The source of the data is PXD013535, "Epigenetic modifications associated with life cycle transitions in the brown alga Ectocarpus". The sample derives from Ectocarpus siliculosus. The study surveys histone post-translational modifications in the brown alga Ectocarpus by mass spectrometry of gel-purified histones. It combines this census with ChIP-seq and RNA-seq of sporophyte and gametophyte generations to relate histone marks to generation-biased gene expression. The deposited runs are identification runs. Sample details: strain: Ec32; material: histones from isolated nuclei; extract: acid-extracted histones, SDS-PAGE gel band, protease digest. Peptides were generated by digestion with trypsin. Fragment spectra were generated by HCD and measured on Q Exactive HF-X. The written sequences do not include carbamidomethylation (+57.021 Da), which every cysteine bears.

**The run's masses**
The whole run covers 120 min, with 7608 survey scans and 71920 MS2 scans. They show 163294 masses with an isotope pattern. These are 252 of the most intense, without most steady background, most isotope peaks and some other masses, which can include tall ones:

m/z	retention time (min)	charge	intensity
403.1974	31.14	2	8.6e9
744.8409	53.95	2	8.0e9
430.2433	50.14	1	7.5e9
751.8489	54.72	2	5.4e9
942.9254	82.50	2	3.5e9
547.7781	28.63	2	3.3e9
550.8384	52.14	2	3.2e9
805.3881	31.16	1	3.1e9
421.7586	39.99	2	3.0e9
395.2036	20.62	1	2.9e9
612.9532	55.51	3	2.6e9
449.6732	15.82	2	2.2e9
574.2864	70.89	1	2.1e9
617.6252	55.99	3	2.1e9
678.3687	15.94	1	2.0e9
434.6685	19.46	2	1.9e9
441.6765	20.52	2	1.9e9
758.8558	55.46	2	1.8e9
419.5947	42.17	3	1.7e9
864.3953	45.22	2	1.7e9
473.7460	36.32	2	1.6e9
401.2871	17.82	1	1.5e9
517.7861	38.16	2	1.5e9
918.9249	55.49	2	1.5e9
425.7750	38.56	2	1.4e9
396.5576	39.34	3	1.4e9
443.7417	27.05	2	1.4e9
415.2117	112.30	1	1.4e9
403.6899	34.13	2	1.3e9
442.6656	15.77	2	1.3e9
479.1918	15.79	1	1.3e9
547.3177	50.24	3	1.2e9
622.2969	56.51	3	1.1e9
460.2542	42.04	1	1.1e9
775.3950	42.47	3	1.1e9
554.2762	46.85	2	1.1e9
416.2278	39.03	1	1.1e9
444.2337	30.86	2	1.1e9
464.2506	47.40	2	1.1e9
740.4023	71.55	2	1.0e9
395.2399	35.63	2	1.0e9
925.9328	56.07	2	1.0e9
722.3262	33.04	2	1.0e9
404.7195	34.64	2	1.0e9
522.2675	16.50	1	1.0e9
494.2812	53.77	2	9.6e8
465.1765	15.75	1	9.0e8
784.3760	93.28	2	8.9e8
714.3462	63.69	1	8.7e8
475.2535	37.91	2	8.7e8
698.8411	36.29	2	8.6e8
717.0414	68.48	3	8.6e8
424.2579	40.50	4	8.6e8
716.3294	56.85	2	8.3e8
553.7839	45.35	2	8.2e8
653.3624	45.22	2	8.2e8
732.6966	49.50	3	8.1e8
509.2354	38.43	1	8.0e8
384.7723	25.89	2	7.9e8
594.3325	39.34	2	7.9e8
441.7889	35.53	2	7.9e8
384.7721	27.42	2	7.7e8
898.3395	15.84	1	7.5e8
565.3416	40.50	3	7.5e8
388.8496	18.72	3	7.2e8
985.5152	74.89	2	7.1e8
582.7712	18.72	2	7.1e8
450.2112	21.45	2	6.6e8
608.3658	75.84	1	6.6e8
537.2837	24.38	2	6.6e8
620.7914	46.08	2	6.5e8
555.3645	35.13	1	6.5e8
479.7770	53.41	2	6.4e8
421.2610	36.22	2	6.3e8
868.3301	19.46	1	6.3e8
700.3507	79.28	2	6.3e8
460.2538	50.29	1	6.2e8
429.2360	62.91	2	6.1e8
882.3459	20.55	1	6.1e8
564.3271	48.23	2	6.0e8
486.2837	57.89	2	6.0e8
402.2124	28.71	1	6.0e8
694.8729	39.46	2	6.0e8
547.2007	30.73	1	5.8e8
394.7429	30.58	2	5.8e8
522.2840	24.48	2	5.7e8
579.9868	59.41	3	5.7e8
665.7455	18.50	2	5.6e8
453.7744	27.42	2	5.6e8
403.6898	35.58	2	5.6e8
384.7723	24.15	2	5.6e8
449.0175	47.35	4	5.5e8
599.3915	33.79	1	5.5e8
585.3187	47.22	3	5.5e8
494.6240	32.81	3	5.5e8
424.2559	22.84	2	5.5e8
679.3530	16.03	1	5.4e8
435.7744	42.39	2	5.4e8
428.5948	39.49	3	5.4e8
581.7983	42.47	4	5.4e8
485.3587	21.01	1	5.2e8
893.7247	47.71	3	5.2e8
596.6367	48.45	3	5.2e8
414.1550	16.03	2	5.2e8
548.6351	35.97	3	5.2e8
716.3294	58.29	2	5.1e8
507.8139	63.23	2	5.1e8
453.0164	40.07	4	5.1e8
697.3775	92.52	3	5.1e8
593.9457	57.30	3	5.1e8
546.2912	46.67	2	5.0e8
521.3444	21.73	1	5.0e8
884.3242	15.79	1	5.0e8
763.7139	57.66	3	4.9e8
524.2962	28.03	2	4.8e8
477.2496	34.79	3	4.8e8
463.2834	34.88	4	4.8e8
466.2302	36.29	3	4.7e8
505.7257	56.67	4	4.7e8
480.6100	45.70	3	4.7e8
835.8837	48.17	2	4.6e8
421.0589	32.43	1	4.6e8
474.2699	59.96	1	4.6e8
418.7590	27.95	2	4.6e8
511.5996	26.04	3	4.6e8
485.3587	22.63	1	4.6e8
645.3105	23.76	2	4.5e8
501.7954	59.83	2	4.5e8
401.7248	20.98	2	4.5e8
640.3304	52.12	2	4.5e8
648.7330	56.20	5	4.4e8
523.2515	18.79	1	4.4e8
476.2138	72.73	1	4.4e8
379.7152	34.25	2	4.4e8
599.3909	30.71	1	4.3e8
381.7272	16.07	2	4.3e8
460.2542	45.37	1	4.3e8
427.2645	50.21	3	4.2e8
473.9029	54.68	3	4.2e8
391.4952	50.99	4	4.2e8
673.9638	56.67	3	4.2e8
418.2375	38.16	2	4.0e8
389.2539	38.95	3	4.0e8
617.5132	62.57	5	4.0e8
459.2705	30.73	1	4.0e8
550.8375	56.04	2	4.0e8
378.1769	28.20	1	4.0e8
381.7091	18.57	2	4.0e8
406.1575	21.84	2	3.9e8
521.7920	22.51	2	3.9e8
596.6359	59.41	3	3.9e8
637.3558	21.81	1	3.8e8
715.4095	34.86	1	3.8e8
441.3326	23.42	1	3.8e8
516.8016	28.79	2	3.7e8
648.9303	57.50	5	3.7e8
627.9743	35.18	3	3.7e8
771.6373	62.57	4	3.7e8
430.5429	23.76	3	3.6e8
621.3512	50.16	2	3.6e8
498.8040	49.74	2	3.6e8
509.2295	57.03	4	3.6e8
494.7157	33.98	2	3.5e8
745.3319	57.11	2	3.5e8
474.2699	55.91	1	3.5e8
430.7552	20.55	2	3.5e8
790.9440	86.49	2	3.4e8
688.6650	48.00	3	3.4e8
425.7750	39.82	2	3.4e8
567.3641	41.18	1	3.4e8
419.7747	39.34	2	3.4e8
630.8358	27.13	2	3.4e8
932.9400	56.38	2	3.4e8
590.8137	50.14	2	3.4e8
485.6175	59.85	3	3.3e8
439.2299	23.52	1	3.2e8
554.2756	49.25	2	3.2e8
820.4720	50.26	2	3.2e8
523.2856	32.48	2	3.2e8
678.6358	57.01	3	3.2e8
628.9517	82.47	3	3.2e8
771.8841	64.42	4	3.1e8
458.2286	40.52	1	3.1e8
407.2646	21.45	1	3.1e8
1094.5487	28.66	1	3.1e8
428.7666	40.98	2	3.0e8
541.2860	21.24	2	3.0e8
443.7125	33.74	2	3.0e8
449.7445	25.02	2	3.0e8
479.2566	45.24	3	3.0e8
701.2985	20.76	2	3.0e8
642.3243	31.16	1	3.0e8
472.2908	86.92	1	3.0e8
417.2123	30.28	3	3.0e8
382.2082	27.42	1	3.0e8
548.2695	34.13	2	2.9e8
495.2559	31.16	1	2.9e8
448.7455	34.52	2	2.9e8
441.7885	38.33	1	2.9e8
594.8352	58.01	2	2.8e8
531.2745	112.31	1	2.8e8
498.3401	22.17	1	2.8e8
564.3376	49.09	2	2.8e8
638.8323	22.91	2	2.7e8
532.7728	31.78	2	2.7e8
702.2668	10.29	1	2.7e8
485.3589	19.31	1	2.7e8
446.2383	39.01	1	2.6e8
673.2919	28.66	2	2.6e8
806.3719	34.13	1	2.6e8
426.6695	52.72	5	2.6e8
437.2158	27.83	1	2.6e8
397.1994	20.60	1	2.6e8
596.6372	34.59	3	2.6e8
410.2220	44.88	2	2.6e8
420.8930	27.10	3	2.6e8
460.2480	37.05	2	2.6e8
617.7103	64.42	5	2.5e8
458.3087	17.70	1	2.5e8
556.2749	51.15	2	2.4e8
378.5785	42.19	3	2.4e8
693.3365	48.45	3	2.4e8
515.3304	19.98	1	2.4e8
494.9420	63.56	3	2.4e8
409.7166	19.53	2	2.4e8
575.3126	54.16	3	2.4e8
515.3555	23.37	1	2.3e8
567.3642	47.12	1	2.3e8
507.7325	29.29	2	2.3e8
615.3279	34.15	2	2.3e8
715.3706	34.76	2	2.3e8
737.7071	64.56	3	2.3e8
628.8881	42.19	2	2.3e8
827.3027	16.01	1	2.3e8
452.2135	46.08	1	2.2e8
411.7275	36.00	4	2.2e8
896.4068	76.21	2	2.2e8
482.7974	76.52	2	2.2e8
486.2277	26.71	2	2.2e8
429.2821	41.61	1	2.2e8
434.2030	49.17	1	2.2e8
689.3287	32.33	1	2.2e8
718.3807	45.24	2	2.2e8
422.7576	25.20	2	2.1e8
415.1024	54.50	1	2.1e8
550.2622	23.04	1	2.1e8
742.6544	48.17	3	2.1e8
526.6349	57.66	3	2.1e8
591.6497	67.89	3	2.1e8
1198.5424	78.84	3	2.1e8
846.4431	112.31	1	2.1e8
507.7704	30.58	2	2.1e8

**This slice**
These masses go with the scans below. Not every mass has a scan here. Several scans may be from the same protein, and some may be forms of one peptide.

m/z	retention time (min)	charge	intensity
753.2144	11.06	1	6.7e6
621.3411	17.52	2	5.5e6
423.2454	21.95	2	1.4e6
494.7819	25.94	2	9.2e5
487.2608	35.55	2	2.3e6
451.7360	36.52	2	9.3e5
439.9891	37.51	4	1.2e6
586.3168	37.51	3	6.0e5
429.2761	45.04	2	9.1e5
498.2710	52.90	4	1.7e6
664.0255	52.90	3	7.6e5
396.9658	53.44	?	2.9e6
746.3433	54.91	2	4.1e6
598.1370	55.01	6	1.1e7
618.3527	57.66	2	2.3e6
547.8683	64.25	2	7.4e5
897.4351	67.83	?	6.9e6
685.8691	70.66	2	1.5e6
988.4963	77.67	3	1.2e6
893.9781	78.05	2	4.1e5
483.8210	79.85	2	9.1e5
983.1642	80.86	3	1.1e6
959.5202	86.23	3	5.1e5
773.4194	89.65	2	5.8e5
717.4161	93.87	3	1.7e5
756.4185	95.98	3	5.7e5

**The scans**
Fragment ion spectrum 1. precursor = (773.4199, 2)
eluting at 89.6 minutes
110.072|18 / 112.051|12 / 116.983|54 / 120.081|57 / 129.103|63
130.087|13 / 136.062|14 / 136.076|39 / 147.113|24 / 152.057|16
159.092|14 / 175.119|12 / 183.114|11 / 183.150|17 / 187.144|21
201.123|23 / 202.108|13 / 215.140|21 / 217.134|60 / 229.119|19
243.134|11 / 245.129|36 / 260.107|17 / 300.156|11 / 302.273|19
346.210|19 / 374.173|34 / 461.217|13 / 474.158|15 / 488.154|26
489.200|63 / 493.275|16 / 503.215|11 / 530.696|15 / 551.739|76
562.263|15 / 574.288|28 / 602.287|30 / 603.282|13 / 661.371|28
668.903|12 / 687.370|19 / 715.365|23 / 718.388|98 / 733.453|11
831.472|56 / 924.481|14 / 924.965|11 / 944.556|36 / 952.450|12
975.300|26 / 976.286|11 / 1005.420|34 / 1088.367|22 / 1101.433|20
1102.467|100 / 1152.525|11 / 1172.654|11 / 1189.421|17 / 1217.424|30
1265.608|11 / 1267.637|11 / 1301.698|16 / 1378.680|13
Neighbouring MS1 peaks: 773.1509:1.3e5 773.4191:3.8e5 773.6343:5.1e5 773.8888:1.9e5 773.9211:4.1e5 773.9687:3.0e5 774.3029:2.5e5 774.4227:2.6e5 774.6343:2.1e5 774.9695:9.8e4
Suggested sequence: PFEDLLLGPAFGAAK
Match confidence: confident
Protein: acetyl-CoA C-acyltransferase (ACAT3, D7G3H4)
Interpreted peaks: 718.39 (y8+); 129.10 (y1-H2O+); 489.20 (b4+); 217.13 (a2+); 120.08 (immonium F); 831.47 (y9+); 245.13 (b2+); 944.56 (y10+); 374.17 (b3+); 602.29 (b5+); 574.29 (a5+); 661.37 (y7+); 147.11 (y1+); 715.37 (b6+); 201.12 (y2-NH3+); 346.21 (y4+); 687.37 (a6+); 493.28 (y5+); 1301.70 (y13+); 130.09 (y1-NH3+); 1172.65 (y12+)

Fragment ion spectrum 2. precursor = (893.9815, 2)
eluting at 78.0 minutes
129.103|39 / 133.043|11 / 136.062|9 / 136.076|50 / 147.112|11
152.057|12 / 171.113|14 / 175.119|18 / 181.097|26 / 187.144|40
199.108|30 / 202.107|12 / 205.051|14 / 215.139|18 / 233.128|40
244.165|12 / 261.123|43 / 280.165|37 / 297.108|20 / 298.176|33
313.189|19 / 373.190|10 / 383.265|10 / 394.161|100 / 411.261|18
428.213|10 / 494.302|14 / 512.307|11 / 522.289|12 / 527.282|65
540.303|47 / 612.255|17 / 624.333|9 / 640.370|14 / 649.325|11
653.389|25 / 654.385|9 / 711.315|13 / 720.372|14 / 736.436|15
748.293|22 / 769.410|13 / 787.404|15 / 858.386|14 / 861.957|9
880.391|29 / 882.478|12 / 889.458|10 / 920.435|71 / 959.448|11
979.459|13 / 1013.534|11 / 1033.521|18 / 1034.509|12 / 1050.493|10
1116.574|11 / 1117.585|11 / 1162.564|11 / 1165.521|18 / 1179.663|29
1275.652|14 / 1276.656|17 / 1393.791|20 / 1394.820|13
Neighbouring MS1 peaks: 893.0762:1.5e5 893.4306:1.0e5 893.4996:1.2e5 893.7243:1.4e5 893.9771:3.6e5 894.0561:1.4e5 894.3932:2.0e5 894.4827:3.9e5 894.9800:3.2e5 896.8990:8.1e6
Suggested sequence: TIPTVLEIPSKDVPYD
Match confidence: likely
Protein: V-type proton ATPase subunit F (Esi_0143_0068, D7FKE2), if the peptide is right
Interpreted peaks: 394.16 (y3+); 920.44 (y8+); 527.28 (int PSKDV); 136.08 (immonium Y); 540.30 (int PTVLE); 187.14 (a2+); 280.17 (int PTV-H2O); 298.18 (int PTV); 653.39 (int PTVLEI); 1393.79 (b13+); 297.11 (y2+); 313.19 (int PSK); 1033.52 (y9+); 411.26 (int IPTV); 215.14 (b2+); 1276.66 (y11+ M+1); 1275.65 (y11+); 494.30 (b5-H2O+); 1162.56 (y10+); 512.31 (b5+); 428.21 (int PSKD); 624.33 (int PSKDVP)

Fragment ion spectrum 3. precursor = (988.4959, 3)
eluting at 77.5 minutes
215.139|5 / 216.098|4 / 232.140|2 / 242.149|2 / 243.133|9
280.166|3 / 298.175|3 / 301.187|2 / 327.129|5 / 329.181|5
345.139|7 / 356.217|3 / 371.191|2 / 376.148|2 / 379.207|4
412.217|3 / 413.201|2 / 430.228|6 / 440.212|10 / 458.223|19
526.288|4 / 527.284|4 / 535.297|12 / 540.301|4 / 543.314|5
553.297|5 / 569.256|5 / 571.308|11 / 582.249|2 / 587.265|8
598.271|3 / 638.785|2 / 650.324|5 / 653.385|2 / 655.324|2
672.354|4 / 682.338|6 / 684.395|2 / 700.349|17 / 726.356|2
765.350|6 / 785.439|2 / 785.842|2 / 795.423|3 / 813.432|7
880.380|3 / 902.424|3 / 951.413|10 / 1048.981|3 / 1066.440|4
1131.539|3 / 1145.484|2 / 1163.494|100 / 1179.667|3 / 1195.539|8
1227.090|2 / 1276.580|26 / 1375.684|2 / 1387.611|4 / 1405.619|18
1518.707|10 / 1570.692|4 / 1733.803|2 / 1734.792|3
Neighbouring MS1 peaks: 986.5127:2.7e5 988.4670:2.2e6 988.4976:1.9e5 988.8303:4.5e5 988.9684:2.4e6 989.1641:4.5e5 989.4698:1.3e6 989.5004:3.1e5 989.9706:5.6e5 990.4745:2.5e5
Suggested sequence: TIPTVLEIPSKDVPYDPEQDYIM[Oxidation]QR
Match confidence: possible
Protein: V-type proton ATPase subunit F (Esi_0143_0068, D7FKE2), if the peptide is right
Interpreted peaks: 1195.54 (y9+); 215.14 (b2+); 1570.69 (y12+); 598.27 (y9++); 1048.98 (y17++); 1131.54 (y9-CH4SO+); 726.36 (y5+); 785.84 (y12++)

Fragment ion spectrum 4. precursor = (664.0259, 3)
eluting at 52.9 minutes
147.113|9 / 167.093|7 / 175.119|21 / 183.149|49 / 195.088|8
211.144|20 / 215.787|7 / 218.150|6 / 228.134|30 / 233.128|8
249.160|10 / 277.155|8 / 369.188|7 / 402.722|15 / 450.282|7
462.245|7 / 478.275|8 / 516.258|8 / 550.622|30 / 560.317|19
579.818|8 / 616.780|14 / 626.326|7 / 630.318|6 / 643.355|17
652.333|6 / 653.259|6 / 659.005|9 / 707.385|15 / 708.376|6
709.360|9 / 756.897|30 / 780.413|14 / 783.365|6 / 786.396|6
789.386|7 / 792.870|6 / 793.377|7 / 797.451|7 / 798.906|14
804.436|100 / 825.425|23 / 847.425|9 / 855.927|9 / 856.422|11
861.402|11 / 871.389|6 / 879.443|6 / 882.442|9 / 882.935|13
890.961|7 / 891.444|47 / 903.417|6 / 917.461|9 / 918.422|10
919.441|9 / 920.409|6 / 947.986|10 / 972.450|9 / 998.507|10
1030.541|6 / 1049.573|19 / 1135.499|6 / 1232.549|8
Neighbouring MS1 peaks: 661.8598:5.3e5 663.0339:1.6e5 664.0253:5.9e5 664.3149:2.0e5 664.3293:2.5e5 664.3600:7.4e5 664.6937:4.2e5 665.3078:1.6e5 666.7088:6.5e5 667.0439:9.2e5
Suggested sequence: LNIHGGSLSLGHPFGATGVR
Match confidence: probable
Protein: acetyl-CoA C-acyltransferase (ACAT3, D7G3H4)
Interpreted peaks: 804.44 (y8+); 550.62 (y17+++); 756.90 (y16++); 228.13 (b2+); 825.43 (y17++); 175.12 (y1+); 1049.57 (b11+); 560.32 (y6+); 707.39 (y7+); 402.72 (y8++); 998.51 (y10+); 478.28 (b4+); 450.28 (a4+); 462.25 (y9-H2O++); 626.33 (y19+++)

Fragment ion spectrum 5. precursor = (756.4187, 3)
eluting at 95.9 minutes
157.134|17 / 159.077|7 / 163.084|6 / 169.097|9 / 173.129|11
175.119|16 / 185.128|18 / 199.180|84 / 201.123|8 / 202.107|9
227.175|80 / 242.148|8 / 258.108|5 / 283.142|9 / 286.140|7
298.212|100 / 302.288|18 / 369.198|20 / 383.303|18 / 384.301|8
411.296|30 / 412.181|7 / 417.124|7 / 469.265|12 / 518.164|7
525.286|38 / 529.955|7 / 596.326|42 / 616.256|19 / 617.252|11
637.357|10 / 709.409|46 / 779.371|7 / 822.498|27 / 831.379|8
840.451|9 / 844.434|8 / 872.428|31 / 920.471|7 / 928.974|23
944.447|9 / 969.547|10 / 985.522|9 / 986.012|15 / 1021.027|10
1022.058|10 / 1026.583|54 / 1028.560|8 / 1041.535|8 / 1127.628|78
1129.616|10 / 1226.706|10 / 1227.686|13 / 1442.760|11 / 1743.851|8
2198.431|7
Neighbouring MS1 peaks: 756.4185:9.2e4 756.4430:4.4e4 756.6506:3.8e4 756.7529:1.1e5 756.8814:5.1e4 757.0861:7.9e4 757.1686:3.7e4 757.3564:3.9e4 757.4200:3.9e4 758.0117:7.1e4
Suggested sequence: LIAIIGDEDTVTGFLLAGVGHR
Match confidence: confident
Protein: V-type proton ATPase subunit F (Esi_0143_0068, D7FKE2)
Interpreted peaks: 298.21 (b3+); 199.18 (a2+); 227.18 (b2+); 1127.63 (y11+); 1026.58 (y10+); 709.41 (y7+); 596.33 (y6+); 525.29 (y5+); 872.43 (y17++); 411.30 (b4+); 822.50 (y8+); 928.97 (y18++); 369.20 (y3+); 383.30 (a4+); 185.13 (int IA); 157.13 (int IA-CO); 175.12 (y1+); 173.13 (int TV-CO); 1442.76 (y14+); 1021.03 (y20++); 1226.71 (y12+); 969.55 (y9+); 985.52 (y19++); 201.12 (int TV); 1041.54 (b10+); 1743.85 (y17+); 242.15 (int LAG); 286.14 (int IGD); 159.08 (int TG); 920.47 (y18-NH3++); 417.12 (int GDED)

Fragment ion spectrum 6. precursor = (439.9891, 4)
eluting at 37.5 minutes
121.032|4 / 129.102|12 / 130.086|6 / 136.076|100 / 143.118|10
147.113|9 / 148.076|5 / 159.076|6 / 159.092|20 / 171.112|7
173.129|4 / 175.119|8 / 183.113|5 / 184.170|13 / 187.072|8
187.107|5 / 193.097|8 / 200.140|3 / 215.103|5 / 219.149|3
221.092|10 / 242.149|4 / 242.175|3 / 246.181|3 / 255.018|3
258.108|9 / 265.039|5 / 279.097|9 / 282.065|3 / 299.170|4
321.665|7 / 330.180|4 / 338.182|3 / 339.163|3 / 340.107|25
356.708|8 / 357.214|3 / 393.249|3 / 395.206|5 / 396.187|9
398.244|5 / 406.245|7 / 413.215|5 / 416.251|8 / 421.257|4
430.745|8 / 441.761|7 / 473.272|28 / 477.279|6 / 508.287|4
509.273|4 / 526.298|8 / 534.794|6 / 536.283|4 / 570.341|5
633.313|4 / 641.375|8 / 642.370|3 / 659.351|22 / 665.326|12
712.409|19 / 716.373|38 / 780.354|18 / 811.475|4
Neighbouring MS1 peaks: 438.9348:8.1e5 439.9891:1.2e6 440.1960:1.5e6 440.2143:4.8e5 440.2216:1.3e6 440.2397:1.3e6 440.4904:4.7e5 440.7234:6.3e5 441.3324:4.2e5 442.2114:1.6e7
Suggested sequence: QVQGLYDAAVAAGHTKK
Match confidence: confident
Protein: Triose or hexose phosphate / phosphate translocator (Esi_0028_0030, D8LJY5)
Interpreted peaks: 136.08 (immonium Y); 712.41 (y7+); 129.10 (y1-H2O+); 258.11 (int DAA); 147.11 (y1+); 396.19 (b4-NH3+); 641.38 (y6+); 356.71 (y7++); 526.30 (b5+); 441.76 (y9++); 406.25 (y8++); 130.09 (y1-NH3+); 477.28 (y10++); 534.79 (y11++); 413.22 (b4+); 570.34 (y5+); 395.21 (b4-H2O+); 811.48 (y8+); 242.15 (int AAV); 508.29 (b5-H2O+); 509.27 (b5-NH3+); 299.17 (int QGL); 338.18 (b3-H2O+); 339.16 (b3-NH3+); 200.14 (a2+)
Probably mixed in: YGWGPTAK, 2+, precursor 440.22. Ions: 221.09 (b2+); 416.25 (y4+); 473.27 (y5+); 659.35 (y6+); 716.37 (y7+)

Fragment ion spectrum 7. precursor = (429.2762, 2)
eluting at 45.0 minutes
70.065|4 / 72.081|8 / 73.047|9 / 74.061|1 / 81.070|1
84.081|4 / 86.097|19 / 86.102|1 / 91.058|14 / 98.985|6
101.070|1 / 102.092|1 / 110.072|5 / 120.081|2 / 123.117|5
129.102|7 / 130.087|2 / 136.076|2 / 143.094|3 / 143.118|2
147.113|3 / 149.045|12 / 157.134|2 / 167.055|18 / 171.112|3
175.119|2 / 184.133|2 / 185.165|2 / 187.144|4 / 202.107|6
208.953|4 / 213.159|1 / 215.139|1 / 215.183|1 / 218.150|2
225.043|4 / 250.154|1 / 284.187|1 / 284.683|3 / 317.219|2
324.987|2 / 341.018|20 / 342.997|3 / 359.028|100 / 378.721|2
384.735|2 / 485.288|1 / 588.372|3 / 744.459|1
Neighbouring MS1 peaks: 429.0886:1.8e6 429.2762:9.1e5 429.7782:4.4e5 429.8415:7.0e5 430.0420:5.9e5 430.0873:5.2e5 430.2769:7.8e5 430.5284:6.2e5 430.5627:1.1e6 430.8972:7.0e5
Suggested sequence: LGVSAIVAK
Match confidence: probable
Protein: Alpha-dioxygenase (DOX, D8LJL3)
Interpreted peaks: 86.10 (immonium L/I); 72.08 (immonium V); 129.10 (y1-H2O+); 84.08 (immonium K-NH3); 171.11 (b2+); 588.37 (y6+); 147.11 (y1+); 143.12 (a2+); 130.09 (y1-NH3+); 317.22 (y3+); 218.15 (y2+); 744.46 (y8+)

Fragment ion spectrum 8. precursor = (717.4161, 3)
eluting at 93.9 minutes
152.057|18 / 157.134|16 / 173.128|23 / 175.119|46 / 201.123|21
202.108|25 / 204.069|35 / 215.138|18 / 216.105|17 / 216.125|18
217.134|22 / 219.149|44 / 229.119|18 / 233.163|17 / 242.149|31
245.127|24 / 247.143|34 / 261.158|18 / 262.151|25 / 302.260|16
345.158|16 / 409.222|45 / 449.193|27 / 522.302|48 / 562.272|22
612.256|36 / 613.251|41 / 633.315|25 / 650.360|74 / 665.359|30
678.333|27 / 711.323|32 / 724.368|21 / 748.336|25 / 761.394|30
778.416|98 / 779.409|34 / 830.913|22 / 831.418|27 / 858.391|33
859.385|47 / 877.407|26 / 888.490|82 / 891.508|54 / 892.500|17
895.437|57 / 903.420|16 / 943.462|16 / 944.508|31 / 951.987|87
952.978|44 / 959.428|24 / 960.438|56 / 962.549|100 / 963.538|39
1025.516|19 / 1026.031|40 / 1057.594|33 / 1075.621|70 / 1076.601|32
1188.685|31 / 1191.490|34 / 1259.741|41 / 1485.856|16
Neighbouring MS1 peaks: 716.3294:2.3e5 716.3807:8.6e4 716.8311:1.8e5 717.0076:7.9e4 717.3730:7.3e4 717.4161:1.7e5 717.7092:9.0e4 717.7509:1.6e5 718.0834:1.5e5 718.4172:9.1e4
Suggested sequence: VTDIVHPVTILALQQIFSR
Match confidence: confident
Protein: PTB (HnRNP) homolog family member (Ptb-1) (Esi_0175_0020, D7FN53)
Interpreted peaks: 962.55 (b9+); 778.42 (y6+); 650.36 (y5+); 1075.62 (b10+); 891.51 (y7+); 522.30 (y4+); 175.12 (y1+); 409.22 (y3+); 1259.74 (b12+); 1057.59 (b10-H2O+); 1188.69 (b11+); 944.51 (b9-H2O+); 665.36 (b6+); 761.39 (y6-NH3+); 262.15 (y2+); 245.13 (y2-NH3+); 173.13 (a2+); 201.12 (b2+); 1485.86 (y13+)

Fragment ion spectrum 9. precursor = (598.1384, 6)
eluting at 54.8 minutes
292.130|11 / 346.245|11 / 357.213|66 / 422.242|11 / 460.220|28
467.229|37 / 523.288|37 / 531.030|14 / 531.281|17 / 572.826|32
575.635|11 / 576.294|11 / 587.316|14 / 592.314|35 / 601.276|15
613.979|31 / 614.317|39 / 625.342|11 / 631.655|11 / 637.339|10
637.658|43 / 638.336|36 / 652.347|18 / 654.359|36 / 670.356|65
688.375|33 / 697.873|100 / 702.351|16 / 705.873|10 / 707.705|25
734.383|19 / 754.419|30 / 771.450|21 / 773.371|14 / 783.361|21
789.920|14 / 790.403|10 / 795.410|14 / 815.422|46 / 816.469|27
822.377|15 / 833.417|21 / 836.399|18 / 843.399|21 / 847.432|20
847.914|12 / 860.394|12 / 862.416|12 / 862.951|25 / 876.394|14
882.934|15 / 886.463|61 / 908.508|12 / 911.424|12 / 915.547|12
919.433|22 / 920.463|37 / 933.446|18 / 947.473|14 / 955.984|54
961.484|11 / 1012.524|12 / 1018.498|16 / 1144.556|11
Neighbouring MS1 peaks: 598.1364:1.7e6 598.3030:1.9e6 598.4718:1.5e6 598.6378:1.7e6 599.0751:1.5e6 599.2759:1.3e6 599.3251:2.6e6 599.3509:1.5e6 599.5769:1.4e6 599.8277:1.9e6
Suggested sequence: no confident match

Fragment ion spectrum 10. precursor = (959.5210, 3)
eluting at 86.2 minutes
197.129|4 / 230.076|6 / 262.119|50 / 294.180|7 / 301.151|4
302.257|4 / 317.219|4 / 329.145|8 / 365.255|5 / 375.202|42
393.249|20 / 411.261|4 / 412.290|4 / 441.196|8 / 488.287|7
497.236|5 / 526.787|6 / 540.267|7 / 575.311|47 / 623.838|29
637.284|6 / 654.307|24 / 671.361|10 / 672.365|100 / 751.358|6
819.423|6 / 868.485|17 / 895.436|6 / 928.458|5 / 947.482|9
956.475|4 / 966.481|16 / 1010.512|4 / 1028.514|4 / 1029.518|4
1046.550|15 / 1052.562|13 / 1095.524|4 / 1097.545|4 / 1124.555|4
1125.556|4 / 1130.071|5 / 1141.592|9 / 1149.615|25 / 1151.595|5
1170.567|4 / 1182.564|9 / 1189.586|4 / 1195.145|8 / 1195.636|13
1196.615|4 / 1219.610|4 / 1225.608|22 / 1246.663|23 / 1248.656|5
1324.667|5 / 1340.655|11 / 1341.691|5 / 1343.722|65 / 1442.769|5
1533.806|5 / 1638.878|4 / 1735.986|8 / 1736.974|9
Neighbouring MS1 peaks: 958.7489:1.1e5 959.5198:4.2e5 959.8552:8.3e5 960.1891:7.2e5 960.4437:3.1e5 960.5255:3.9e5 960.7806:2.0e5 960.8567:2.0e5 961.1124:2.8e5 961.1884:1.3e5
Suggested sequence: FNLLPVDEVNPPVVPPPPAGGVPVYHR
Match confidence: probable
Protein: Alpha-dioxygenase (DOX, D8LJL3)
Interpreted peaks: 672.37 (y13++); 1343.72 (y13+); 262.12 (b2+); 575.31 (y11++); 375.20 (b3+); 623.84 (y12++); 1149.62 (y11+); 654.31 (int PVDEVN); 1246.66 (y12+); 393.25 (int PPVV); 868.49 (y17++); 1195.64 (y23++ M+1); 1052.56 (y10+); 671.36 (y5+); 1141.59 (b10+); 441.20 (int PVDE); 1195.15 (y23++); 294.18 (int PPV); 540.27 (int PVDEV); 488.29 (b4+); 526.79 (y10++); 1125.56 (b10-NH3+ M+1); 1124.56 (b10-NH3+); 1010.51 (b9-NH3+); 197.13 (int PV)

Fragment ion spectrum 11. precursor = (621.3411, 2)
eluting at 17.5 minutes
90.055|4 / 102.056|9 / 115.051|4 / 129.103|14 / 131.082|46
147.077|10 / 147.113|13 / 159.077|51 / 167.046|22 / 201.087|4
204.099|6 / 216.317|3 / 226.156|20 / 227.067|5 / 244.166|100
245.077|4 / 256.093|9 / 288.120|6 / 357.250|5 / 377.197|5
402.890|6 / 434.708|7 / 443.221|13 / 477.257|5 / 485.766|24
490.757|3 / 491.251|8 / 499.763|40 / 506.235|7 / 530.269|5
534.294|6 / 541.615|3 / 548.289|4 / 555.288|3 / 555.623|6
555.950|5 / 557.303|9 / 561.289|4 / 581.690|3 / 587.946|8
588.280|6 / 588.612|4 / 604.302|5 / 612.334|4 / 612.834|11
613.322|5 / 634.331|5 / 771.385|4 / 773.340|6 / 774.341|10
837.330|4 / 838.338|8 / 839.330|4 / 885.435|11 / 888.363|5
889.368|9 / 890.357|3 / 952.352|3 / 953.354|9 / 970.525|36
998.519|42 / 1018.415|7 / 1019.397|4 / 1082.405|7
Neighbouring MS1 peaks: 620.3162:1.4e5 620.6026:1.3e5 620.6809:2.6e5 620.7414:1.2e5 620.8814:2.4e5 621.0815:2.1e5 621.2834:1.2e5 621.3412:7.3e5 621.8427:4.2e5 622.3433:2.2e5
Suggested sequence: no confident match

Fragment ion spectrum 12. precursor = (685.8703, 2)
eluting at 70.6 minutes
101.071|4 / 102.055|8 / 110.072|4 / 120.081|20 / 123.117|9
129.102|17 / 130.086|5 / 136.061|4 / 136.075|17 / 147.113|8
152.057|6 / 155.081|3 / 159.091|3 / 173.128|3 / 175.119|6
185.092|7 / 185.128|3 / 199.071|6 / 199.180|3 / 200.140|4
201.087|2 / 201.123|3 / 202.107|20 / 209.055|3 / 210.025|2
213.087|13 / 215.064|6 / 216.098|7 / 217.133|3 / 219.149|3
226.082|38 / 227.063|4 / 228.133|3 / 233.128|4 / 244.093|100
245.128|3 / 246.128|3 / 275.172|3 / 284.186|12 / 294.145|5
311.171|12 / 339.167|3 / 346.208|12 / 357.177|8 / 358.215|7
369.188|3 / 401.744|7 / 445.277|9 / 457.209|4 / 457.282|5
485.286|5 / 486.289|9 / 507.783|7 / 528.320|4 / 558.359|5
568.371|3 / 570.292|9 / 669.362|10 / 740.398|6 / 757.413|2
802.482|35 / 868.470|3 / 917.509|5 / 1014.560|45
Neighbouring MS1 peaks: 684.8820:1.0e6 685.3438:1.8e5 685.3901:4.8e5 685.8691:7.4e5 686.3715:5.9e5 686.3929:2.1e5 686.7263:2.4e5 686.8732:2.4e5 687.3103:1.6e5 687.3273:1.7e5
Suggested sequence: ENIPDPFLVAQK
Match confidence: confident
Protein: Alpha-dioxygenase (DOX, D8LJL3)
Interpreted peaks: 244.09 (b2+); 1014.56 (y9+); 226.08 (b2-H2O+); 802.48 (y7+); 120.08 (immonium F); 129.10 (y1-H2O+); 213.09 (int PD); 346.21 (y3+); 669.36 (int PDPFLV); 445.28 (y4+); 570.29 (int PDPFL); 102.06 (a1+); 147.11 (y1+); 357.18 (b3+); 401.74 (y7++); 358.22 (int PFL); 185.09 (int PD-CO); 216.10 (a2+); 507.78 (y9++); 457.28 (int PFLV); 917.51 (y8+); 558.36 (y5+); 130.09 (y1-NH3+); 457.21 (int PDPF); 200.14 (int NI-CO); 227.06 (b2-NH3+); 101.07 (immonium Q); 528.32 (int PFLVA); 339.17 (b3-H2O+); 275.17 (y2+); 245.13 (int PF); 217.13 (int PF-CO); 228.13 (int NI)

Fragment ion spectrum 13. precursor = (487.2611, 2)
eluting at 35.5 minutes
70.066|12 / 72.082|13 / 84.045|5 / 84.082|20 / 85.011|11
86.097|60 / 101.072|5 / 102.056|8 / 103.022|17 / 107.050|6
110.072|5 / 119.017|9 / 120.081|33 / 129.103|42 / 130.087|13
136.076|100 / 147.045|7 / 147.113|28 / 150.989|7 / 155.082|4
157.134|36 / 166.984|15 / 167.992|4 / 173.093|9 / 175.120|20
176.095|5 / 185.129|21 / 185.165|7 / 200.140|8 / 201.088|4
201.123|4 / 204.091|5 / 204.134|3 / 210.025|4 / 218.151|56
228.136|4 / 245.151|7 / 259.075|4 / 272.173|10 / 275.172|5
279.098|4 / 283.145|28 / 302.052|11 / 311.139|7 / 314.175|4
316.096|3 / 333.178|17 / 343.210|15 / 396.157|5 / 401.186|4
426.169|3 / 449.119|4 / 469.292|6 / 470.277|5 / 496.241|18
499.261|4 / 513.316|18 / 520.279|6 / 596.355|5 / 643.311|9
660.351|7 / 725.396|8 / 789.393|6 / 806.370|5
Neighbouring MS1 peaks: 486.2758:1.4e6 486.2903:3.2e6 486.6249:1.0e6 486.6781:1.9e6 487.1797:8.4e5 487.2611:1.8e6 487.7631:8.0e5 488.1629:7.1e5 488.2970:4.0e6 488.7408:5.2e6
Suggested sequence: ALEM[Oxidation]GLAPR
Match confidence: confident
Protein: acetyl-CoA C-acyltransferase (ACAT3, D7G3H4)
Interpreted peaks: 86.10 (immonium L/I); 157.13 (a2+); 185.13 (b2+); 175.12 (y1+); 513.32 (y5+); 343.21 (y3+); 70.07 (immonium P); 272.17 (y2+); 725.40 (y7-CH4SO+); 102.06 (immonium E); 660.35 (y6+); 789.39 (y7+); 84.05 (immonium E-H2O); 596.36 (y6-CH4SO+); 314.18 (b3+)

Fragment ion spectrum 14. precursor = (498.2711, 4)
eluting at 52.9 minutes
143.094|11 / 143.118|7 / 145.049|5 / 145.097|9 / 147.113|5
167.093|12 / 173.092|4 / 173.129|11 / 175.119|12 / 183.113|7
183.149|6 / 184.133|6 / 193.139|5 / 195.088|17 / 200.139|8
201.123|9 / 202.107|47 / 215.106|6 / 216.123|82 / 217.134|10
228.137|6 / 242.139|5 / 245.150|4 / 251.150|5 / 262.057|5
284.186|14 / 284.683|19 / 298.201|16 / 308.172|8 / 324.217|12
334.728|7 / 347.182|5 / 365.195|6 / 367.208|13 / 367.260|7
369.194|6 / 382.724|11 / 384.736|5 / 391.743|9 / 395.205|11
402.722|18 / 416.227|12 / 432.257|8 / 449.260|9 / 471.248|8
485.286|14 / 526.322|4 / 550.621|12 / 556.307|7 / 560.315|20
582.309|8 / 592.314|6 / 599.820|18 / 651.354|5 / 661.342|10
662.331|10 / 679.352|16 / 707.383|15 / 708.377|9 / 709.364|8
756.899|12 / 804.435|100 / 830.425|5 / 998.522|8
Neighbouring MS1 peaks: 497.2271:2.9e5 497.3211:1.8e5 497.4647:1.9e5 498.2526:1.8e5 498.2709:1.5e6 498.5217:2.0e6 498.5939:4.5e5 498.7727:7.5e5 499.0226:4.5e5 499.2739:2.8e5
The same neutral mass as scan 4, at another charge and at about the same time. Recurring here: scan 4's y1+, y6+, y7+, y8+, y8++, y10+, y16++ and y17+++.
Suggested sequence: LNIHGGSLSLGHPFGATGVR
Match confidence: confident
Protein: acetyl-CoA C-acyltransferase (ACAT3, D7G3H4)
Interpreted peaks: 804.44 (y8+); 560.32 (y6+); 599.82 (y12++); 402.72 (y8++); 679.35 (b7+); 707.38 (y7+); 485.29 (y5-H2O+); 550.62 (y17+++); 756.90 (y16++); 175.12 (y1+); 395.21 (int SLGH); 661.34 (b7-H2O+); 662.33 (b7-NH3+); 200.14 (a2+); 432.26 (y4+); 308.17 (int IHG); 998.52 (y10+); 471.25 (y9++); 556.31 (y11++); 365.20 (int NIH); 592.31 (b6+); 228.14 (b2+); 651.35 (a7+)

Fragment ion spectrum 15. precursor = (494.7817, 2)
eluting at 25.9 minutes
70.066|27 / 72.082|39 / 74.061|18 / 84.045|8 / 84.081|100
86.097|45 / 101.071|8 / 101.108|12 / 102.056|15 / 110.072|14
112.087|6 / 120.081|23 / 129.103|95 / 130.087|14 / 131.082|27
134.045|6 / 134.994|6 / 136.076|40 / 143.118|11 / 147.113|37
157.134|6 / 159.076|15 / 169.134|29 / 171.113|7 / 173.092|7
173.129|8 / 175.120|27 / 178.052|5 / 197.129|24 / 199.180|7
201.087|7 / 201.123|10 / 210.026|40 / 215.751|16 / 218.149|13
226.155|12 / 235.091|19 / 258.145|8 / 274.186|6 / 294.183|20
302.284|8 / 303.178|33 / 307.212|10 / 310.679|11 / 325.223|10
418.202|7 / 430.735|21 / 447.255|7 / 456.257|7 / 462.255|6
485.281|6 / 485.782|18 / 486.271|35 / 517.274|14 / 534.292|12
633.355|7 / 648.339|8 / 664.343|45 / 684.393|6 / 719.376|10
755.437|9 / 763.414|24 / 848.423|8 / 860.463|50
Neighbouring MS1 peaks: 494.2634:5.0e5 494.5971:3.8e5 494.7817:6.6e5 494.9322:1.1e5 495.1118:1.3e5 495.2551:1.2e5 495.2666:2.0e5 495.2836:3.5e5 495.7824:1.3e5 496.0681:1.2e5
Suggested sequence: KPVFVDGAR
Match confidence: confident
Protein: acetyl-CoA C-acyltransferase (ACAT3, D7G3H4)
Interpreted peaks: 84.08 (immonium K-NH3); 860.46 (y8+); 664.34 (y6+); 72.08 (immonium V); 486.27 (precursor-NH3++); 303.18 (y3+); 70.07 (immonium P); 175.12 (y1+); 763.41 (y7+); 120.08 (immonium F); 430.74 (y8++); 485.78 (precursor-H2O++); 517.27 (y5+); 101.11 (a1+); 226.16 (b2+); 325.22 (b3+); 307.21 (b3-H2O+); 418.20 (y4+); 112.09 (immonium R-NH3)
Probably mixed in: IRQSYAEVSATQK, 3+, precursor 494.26. Ions: 147.11 (y1+); 447.26 (y4+); 485.28 (b4+); 534.29 (y5+); 633.36 (y6+); 848.42 (b7+)

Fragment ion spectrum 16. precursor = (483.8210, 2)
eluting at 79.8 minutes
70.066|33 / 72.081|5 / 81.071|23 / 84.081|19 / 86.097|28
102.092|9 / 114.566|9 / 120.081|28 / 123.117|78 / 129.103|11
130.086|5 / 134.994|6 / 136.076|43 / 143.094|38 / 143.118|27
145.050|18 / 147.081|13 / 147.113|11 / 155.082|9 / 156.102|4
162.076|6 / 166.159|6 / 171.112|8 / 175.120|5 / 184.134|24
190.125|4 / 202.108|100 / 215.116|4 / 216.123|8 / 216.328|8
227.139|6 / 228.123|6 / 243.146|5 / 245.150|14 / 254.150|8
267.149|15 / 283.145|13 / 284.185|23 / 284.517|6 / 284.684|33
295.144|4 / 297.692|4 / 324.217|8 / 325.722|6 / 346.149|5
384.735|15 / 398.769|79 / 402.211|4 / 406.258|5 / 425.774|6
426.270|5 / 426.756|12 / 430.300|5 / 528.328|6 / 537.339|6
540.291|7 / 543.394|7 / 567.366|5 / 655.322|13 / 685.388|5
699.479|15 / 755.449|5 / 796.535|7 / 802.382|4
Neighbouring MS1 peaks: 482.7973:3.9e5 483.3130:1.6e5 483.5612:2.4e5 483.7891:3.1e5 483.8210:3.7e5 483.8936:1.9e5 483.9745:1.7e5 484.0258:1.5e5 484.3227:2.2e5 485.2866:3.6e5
Suggested sequence: GLPGVLGLLK
Match confidence: confident
Protein: acetyl-CoA C-acyltransferase (ACAT3, D7G3H4)
Interpreted peaks: 398.77 (y8++); 70.07 (immonium P); 86.10 (immonium L/I); 143.12 (a2+); 84.08 (immonium K-NH3); 699.48 (y7+); 129.10 (y1-H2O+); 147.11 (y1+); 171.11 (b2+); 254.15 (int PGV); 796.54 (y8+); 543.39 (y5+); 537.34 (b6+); 72.08 (immonium V); 430.30 (y4+); 130.09 (y1-NH3+)

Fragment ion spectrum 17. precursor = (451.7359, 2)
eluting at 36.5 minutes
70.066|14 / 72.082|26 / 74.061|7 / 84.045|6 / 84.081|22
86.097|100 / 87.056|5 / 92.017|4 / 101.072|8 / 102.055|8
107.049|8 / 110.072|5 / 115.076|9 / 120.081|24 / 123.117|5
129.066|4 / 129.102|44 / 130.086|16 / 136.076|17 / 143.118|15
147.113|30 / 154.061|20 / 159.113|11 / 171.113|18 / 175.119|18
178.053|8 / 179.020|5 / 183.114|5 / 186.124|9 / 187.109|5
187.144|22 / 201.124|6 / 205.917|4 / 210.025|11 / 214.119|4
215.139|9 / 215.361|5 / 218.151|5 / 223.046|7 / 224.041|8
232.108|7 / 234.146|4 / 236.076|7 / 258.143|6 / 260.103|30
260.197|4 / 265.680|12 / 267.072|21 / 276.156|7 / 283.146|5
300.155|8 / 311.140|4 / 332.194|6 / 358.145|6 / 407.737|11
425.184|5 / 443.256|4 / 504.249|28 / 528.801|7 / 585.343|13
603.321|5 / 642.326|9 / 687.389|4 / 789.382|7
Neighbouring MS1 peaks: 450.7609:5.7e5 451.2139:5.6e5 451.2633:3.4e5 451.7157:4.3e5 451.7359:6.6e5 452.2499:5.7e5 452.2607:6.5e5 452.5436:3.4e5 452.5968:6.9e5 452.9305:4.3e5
Suggested sequence: LGEVPMEK
Match confidence: confident
Protein: acetyl-CoA C-acyltransferase (ACAT3, D7G3H4)
Interpreted peaks: 86.10 (immonium L/I); 129.10 (y1-H2O+); 147.11 (y1+); 504.25 (y4+); 72.08 (immonium V); 84.08 (immonium K-NH3); 171.11 (b2+); 130.09 (y1-NH3+); 143.12 (a2+); 70.07 (immonium P); 102.06 (immonium E); 300.16 (b3+); 276.16 (y2+); 789.38 (y7+); 258.14 (y2-H2O+); 358.15 (int PME); 84.05 (immonium E-H2O); 603.32 (y5+)

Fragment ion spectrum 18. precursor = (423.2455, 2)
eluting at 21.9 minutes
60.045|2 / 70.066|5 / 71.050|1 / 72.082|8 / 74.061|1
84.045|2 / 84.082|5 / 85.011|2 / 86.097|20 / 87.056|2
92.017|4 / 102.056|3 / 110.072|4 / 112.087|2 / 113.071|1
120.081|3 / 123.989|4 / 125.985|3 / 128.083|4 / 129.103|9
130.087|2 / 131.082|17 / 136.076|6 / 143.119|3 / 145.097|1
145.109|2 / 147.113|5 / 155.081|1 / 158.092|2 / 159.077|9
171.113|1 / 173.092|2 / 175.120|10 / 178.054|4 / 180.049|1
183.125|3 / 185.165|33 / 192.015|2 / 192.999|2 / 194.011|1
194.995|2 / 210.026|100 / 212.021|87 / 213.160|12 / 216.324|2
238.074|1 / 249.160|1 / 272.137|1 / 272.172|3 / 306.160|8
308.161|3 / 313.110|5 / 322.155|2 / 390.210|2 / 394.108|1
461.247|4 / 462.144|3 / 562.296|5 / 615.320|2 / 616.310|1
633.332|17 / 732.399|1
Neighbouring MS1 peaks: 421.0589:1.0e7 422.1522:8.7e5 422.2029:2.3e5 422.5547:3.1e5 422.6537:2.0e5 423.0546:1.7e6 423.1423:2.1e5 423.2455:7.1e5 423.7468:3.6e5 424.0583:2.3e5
Suggested sequence: LVATATNR
Match confidence: confident
Protein: acetyl-CoA C-acyltransferase (ACAT3, D7G3H4)
Interpreted peaks: 185.17 (a2+); 86.10 (immonium L/I); 633.33 (y6+); 213.16 (b2+); 175.12 (y1+); 72.08 (immonium V); 562.30 (y5+); 461.25 (y4+); 112.09 (immonium R-NH3); 87.06 (immonium N); 615.32 (y6-H2O+); 390.21 (y3+); 158.09 (y1-NH3+); 74.06 (immonium T); 272.14 (y2-NH3+); 616.31 (y6-NH3+); 732.40 (y7+)

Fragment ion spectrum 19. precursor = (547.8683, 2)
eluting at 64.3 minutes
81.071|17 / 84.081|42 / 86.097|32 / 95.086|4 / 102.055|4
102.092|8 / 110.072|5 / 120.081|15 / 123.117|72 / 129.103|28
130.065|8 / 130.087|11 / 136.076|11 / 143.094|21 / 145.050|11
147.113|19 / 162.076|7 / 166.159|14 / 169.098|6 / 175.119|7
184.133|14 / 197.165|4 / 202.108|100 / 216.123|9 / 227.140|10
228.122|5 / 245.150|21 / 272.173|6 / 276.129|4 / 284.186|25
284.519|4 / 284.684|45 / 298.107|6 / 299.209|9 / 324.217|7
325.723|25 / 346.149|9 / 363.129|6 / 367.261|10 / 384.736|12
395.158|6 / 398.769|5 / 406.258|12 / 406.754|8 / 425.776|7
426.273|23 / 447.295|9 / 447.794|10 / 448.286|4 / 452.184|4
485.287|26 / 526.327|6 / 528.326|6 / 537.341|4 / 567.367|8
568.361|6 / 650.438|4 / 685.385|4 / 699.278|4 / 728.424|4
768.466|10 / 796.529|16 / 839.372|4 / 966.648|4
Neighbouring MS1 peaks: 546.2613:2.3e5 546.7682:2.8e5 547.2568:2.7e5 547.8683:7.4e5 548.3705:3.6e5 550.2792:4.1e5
Against scan 16, the neutral mass is about 128.09 Da heavier. The peaks in common include that scan's y1+, y8+ and y8++. Moved by the same mass: that scan's b2+ to 299.21 (b3+ here).
Suggested sequence: KGLPGVLGLLK
Match confidence: probable
Protein: acetyl-CoA C-acyltransferase (ACAT3, D7G3H4)
Interpreted peaks: 84.08 (immonium K-NH3); 86.10 (immonium L/I); 129.10 (y1-H2O+); 147.11 (y1+); 796.53 (y8+); 130.09 (y1-NH3+); 299.21 (b3+); 324.22 (b7-H2O++); 169.10 (b2-NH3+); 398.77 (y8++)

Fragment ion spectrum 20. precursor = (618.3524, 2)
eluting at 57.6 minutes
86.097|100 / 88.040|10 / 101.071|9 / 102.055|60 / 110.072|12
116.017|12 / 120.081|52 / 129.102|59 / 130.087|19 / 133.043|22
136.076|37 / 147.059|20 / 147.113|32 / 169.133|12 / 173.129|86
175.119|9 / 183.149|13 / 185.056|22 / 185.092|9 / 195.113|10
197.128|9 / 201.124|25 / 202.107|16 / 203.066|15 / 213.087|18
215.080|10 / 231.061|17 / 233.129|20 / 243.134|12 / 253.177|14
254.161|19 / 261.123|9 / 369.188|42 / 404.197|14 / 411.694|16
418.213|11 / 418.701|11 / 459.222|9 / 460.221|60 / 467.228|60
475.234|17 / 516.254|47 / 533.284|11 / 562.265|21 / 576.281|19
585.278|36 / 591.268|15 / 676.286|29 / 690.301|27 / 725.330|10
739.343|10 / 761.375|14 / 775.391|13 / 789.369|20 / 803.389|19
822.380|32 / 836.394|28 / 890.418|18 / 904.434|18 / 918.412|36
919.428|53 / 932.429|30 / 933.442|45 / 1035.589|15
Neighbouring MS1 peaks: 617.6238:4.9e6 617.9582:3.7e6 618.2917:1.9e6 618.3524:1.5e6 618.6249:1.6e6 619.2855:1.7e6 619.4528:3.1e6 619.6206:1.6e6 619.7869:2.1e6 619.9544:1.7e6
Suggested sequence: no reliable match

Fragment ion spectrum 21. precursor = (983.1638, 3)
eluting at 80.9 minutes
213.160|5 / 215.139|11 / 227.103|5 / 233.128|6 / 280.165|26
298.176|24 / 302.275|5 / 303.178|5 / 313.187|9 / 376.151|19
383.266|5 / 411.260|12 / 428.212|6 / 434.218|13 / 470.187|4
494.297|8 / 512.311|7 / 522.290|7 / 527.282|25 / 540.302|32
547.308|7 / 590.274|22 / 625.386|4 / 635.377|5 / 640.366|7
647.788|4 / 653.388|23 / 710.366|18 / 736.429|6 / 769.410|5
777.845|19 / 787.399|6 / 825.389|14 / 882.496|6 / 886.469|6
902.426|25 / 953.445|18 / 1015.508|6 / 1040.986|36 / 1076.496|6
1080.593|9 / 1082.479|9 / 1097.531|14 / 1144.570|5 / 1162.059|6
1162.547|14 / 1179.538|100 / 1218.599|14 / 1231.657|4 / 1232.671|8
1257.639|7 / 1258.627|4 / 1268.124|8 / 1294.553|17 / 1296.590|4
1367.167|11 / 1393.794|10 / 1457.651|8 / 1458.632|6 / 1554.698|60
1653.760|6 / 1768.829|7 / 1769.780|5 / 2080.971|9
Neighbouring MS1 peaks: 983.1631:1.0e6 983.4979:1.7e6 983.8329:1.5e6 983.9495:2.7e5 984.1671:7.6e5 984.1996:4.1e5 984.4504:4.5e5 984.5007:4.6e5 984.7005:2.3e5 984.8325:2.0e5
Suggested sequence: TIPTVLEIPSKDVPYDPEQDYIMQR
Match confidence: confident
Protein: V-type proton ATPase subunit F (Esi_0143_0068, D7FKE2)
Interpreted peaks: 1179.54 (y9+); 1554.70 (y12+); 1040.99 (y17++); 540.30 (int PTVLE); 280.17 (int PTV-H2O); 527.28 (int PSKDV); 298.18 (int PTV); 653.39 (int PTVLEI); 590.27 (y9++); 376.15 (int PYD); 777.85 (y12++); 953.45 (y7+); 710.37 (y5+); 1294.55 (y10+); 1218.60 (y20++); 1097.53 (y18++); 825.39 (y6+); 434.22 (y3+); 411.26 (int IPTV); 1367.17 (y23++); 215.14 (b2+); 1393.79 (b13+); 2080.97 (y17+); 1082.48 (y8+); 313.19 (int PSK); 1457.65 (y11+); 494.30 (b5-H2O+); 1268.12 (y21++); 1257.64 (b22++); 547.31 (y4+); 512.31 (b5+); 736.43 (b7-H2O+); 428.21 (int PSKD); 1162.06 (y19++); 1653.76 (y13+); 213.16 (int VL); 227.10 (int PE); 303.18 (y2+); 625.39 (b6+); 470.19 (int DPEQ); 647.79 (y10++)

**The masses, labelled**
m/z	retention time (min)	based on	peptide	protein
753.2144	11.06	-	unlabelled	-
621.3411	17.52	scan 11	unlabelled	-
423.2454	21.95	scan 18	LVATATNR	ACAT3
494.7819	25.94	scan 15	KPVFVDGAR	ACAT3
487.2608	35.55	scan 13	ALEM[Oxidation]GLAPR	ACAT3
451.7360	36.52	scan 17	LGEVPMEK	ACAT3
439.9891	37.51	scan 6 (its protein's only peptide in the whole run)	QVQGLYDAAVAAGHTKK	Triose or hexose phosphate / phosphate translocator (D8LJY5) (rests on one peptide)
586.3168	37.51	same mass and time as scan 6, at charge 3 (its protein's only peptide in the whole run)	QVQGLYDAAVAAGHTKK	Triose or hexose phosphate / phosphate translocator (D8LJY5) (rests on one peptide)
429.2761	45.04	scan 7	LGVSAIVAK	DOX
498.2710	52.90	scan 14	LNIHGGSLSLGHPFGATGVR	ACAT3
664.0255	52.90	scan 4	LNIHGGSLSLGHPFGATGVR	ACAT3
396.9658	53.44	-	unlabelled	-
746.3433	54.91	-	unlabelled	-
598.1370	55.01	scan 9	unlabelled	-
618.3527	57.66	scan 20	unlabelled	-
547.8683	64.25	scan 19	KGLPGVLGLLK	ACAT3
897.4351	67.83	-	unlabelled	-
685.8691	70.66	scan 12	ENIPDPFLVAQK	DOX
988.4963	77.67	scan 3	TIPTVLEIPSKDVPYDPEQDYIM[Oxidation]QR (uncertain)	V-type proton ATPase subunit F (D7FKE2), if the peptide is right
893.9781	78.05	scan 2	TIPTVLEIPSKDVPYD (uncertain)	V-type proton ATPase subunit F (D7FKE2), if the peptide is right
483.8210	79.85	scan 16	GLPGVLGLLK	ACAT3
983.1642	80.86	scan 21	TIPTVLEIPSKDVPYDPEQDYIMQR	V-type proton ATPase subunit F (D7FKE2)
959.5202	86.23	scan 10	FNLLPVDEVNPPVVPPPPAGGVPVYHR	DOX
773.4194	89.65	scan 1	PFEDLLLGPAFGAAK	ACAT3
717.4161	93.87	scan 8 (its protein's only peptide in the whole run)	VTDIVHPVTILALQQIFSR	PTB (HnRNP) homolog family member (Ptb-1) (D7FN53) (rests on one peptide)
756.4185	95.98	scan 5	LIAIIGDEDTVTGFLLAGVGHR	V-type proton ATPase subunit F (D7FKE2)

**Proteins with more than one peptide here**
- Scans 1, 4, 13, 14, 15, 16, 17, 18 and 19: 8 peptides of acetyl-CoA C-acyltransferase (ACAT3, D7G3H4). These scans cover residues 51-59, 191-201, 324-332, 345-359 and 407-442 of its 472 residues.
- Scans 5 and 21: 2 peptides of V-type proton ATPase subunit F (Esi_0143_0068, D7FKE2). These scans cover residues 7-28 and 83-107 of its 117 residues. Scans 2 and 3 may belong here too.
- Scans 7, 10 and 12: 3 peptides of Alpha-dioxygenase (DOX, D8LJL3). These scans cover residues 70-96, 131-142 and 315-323 of its 353 residues.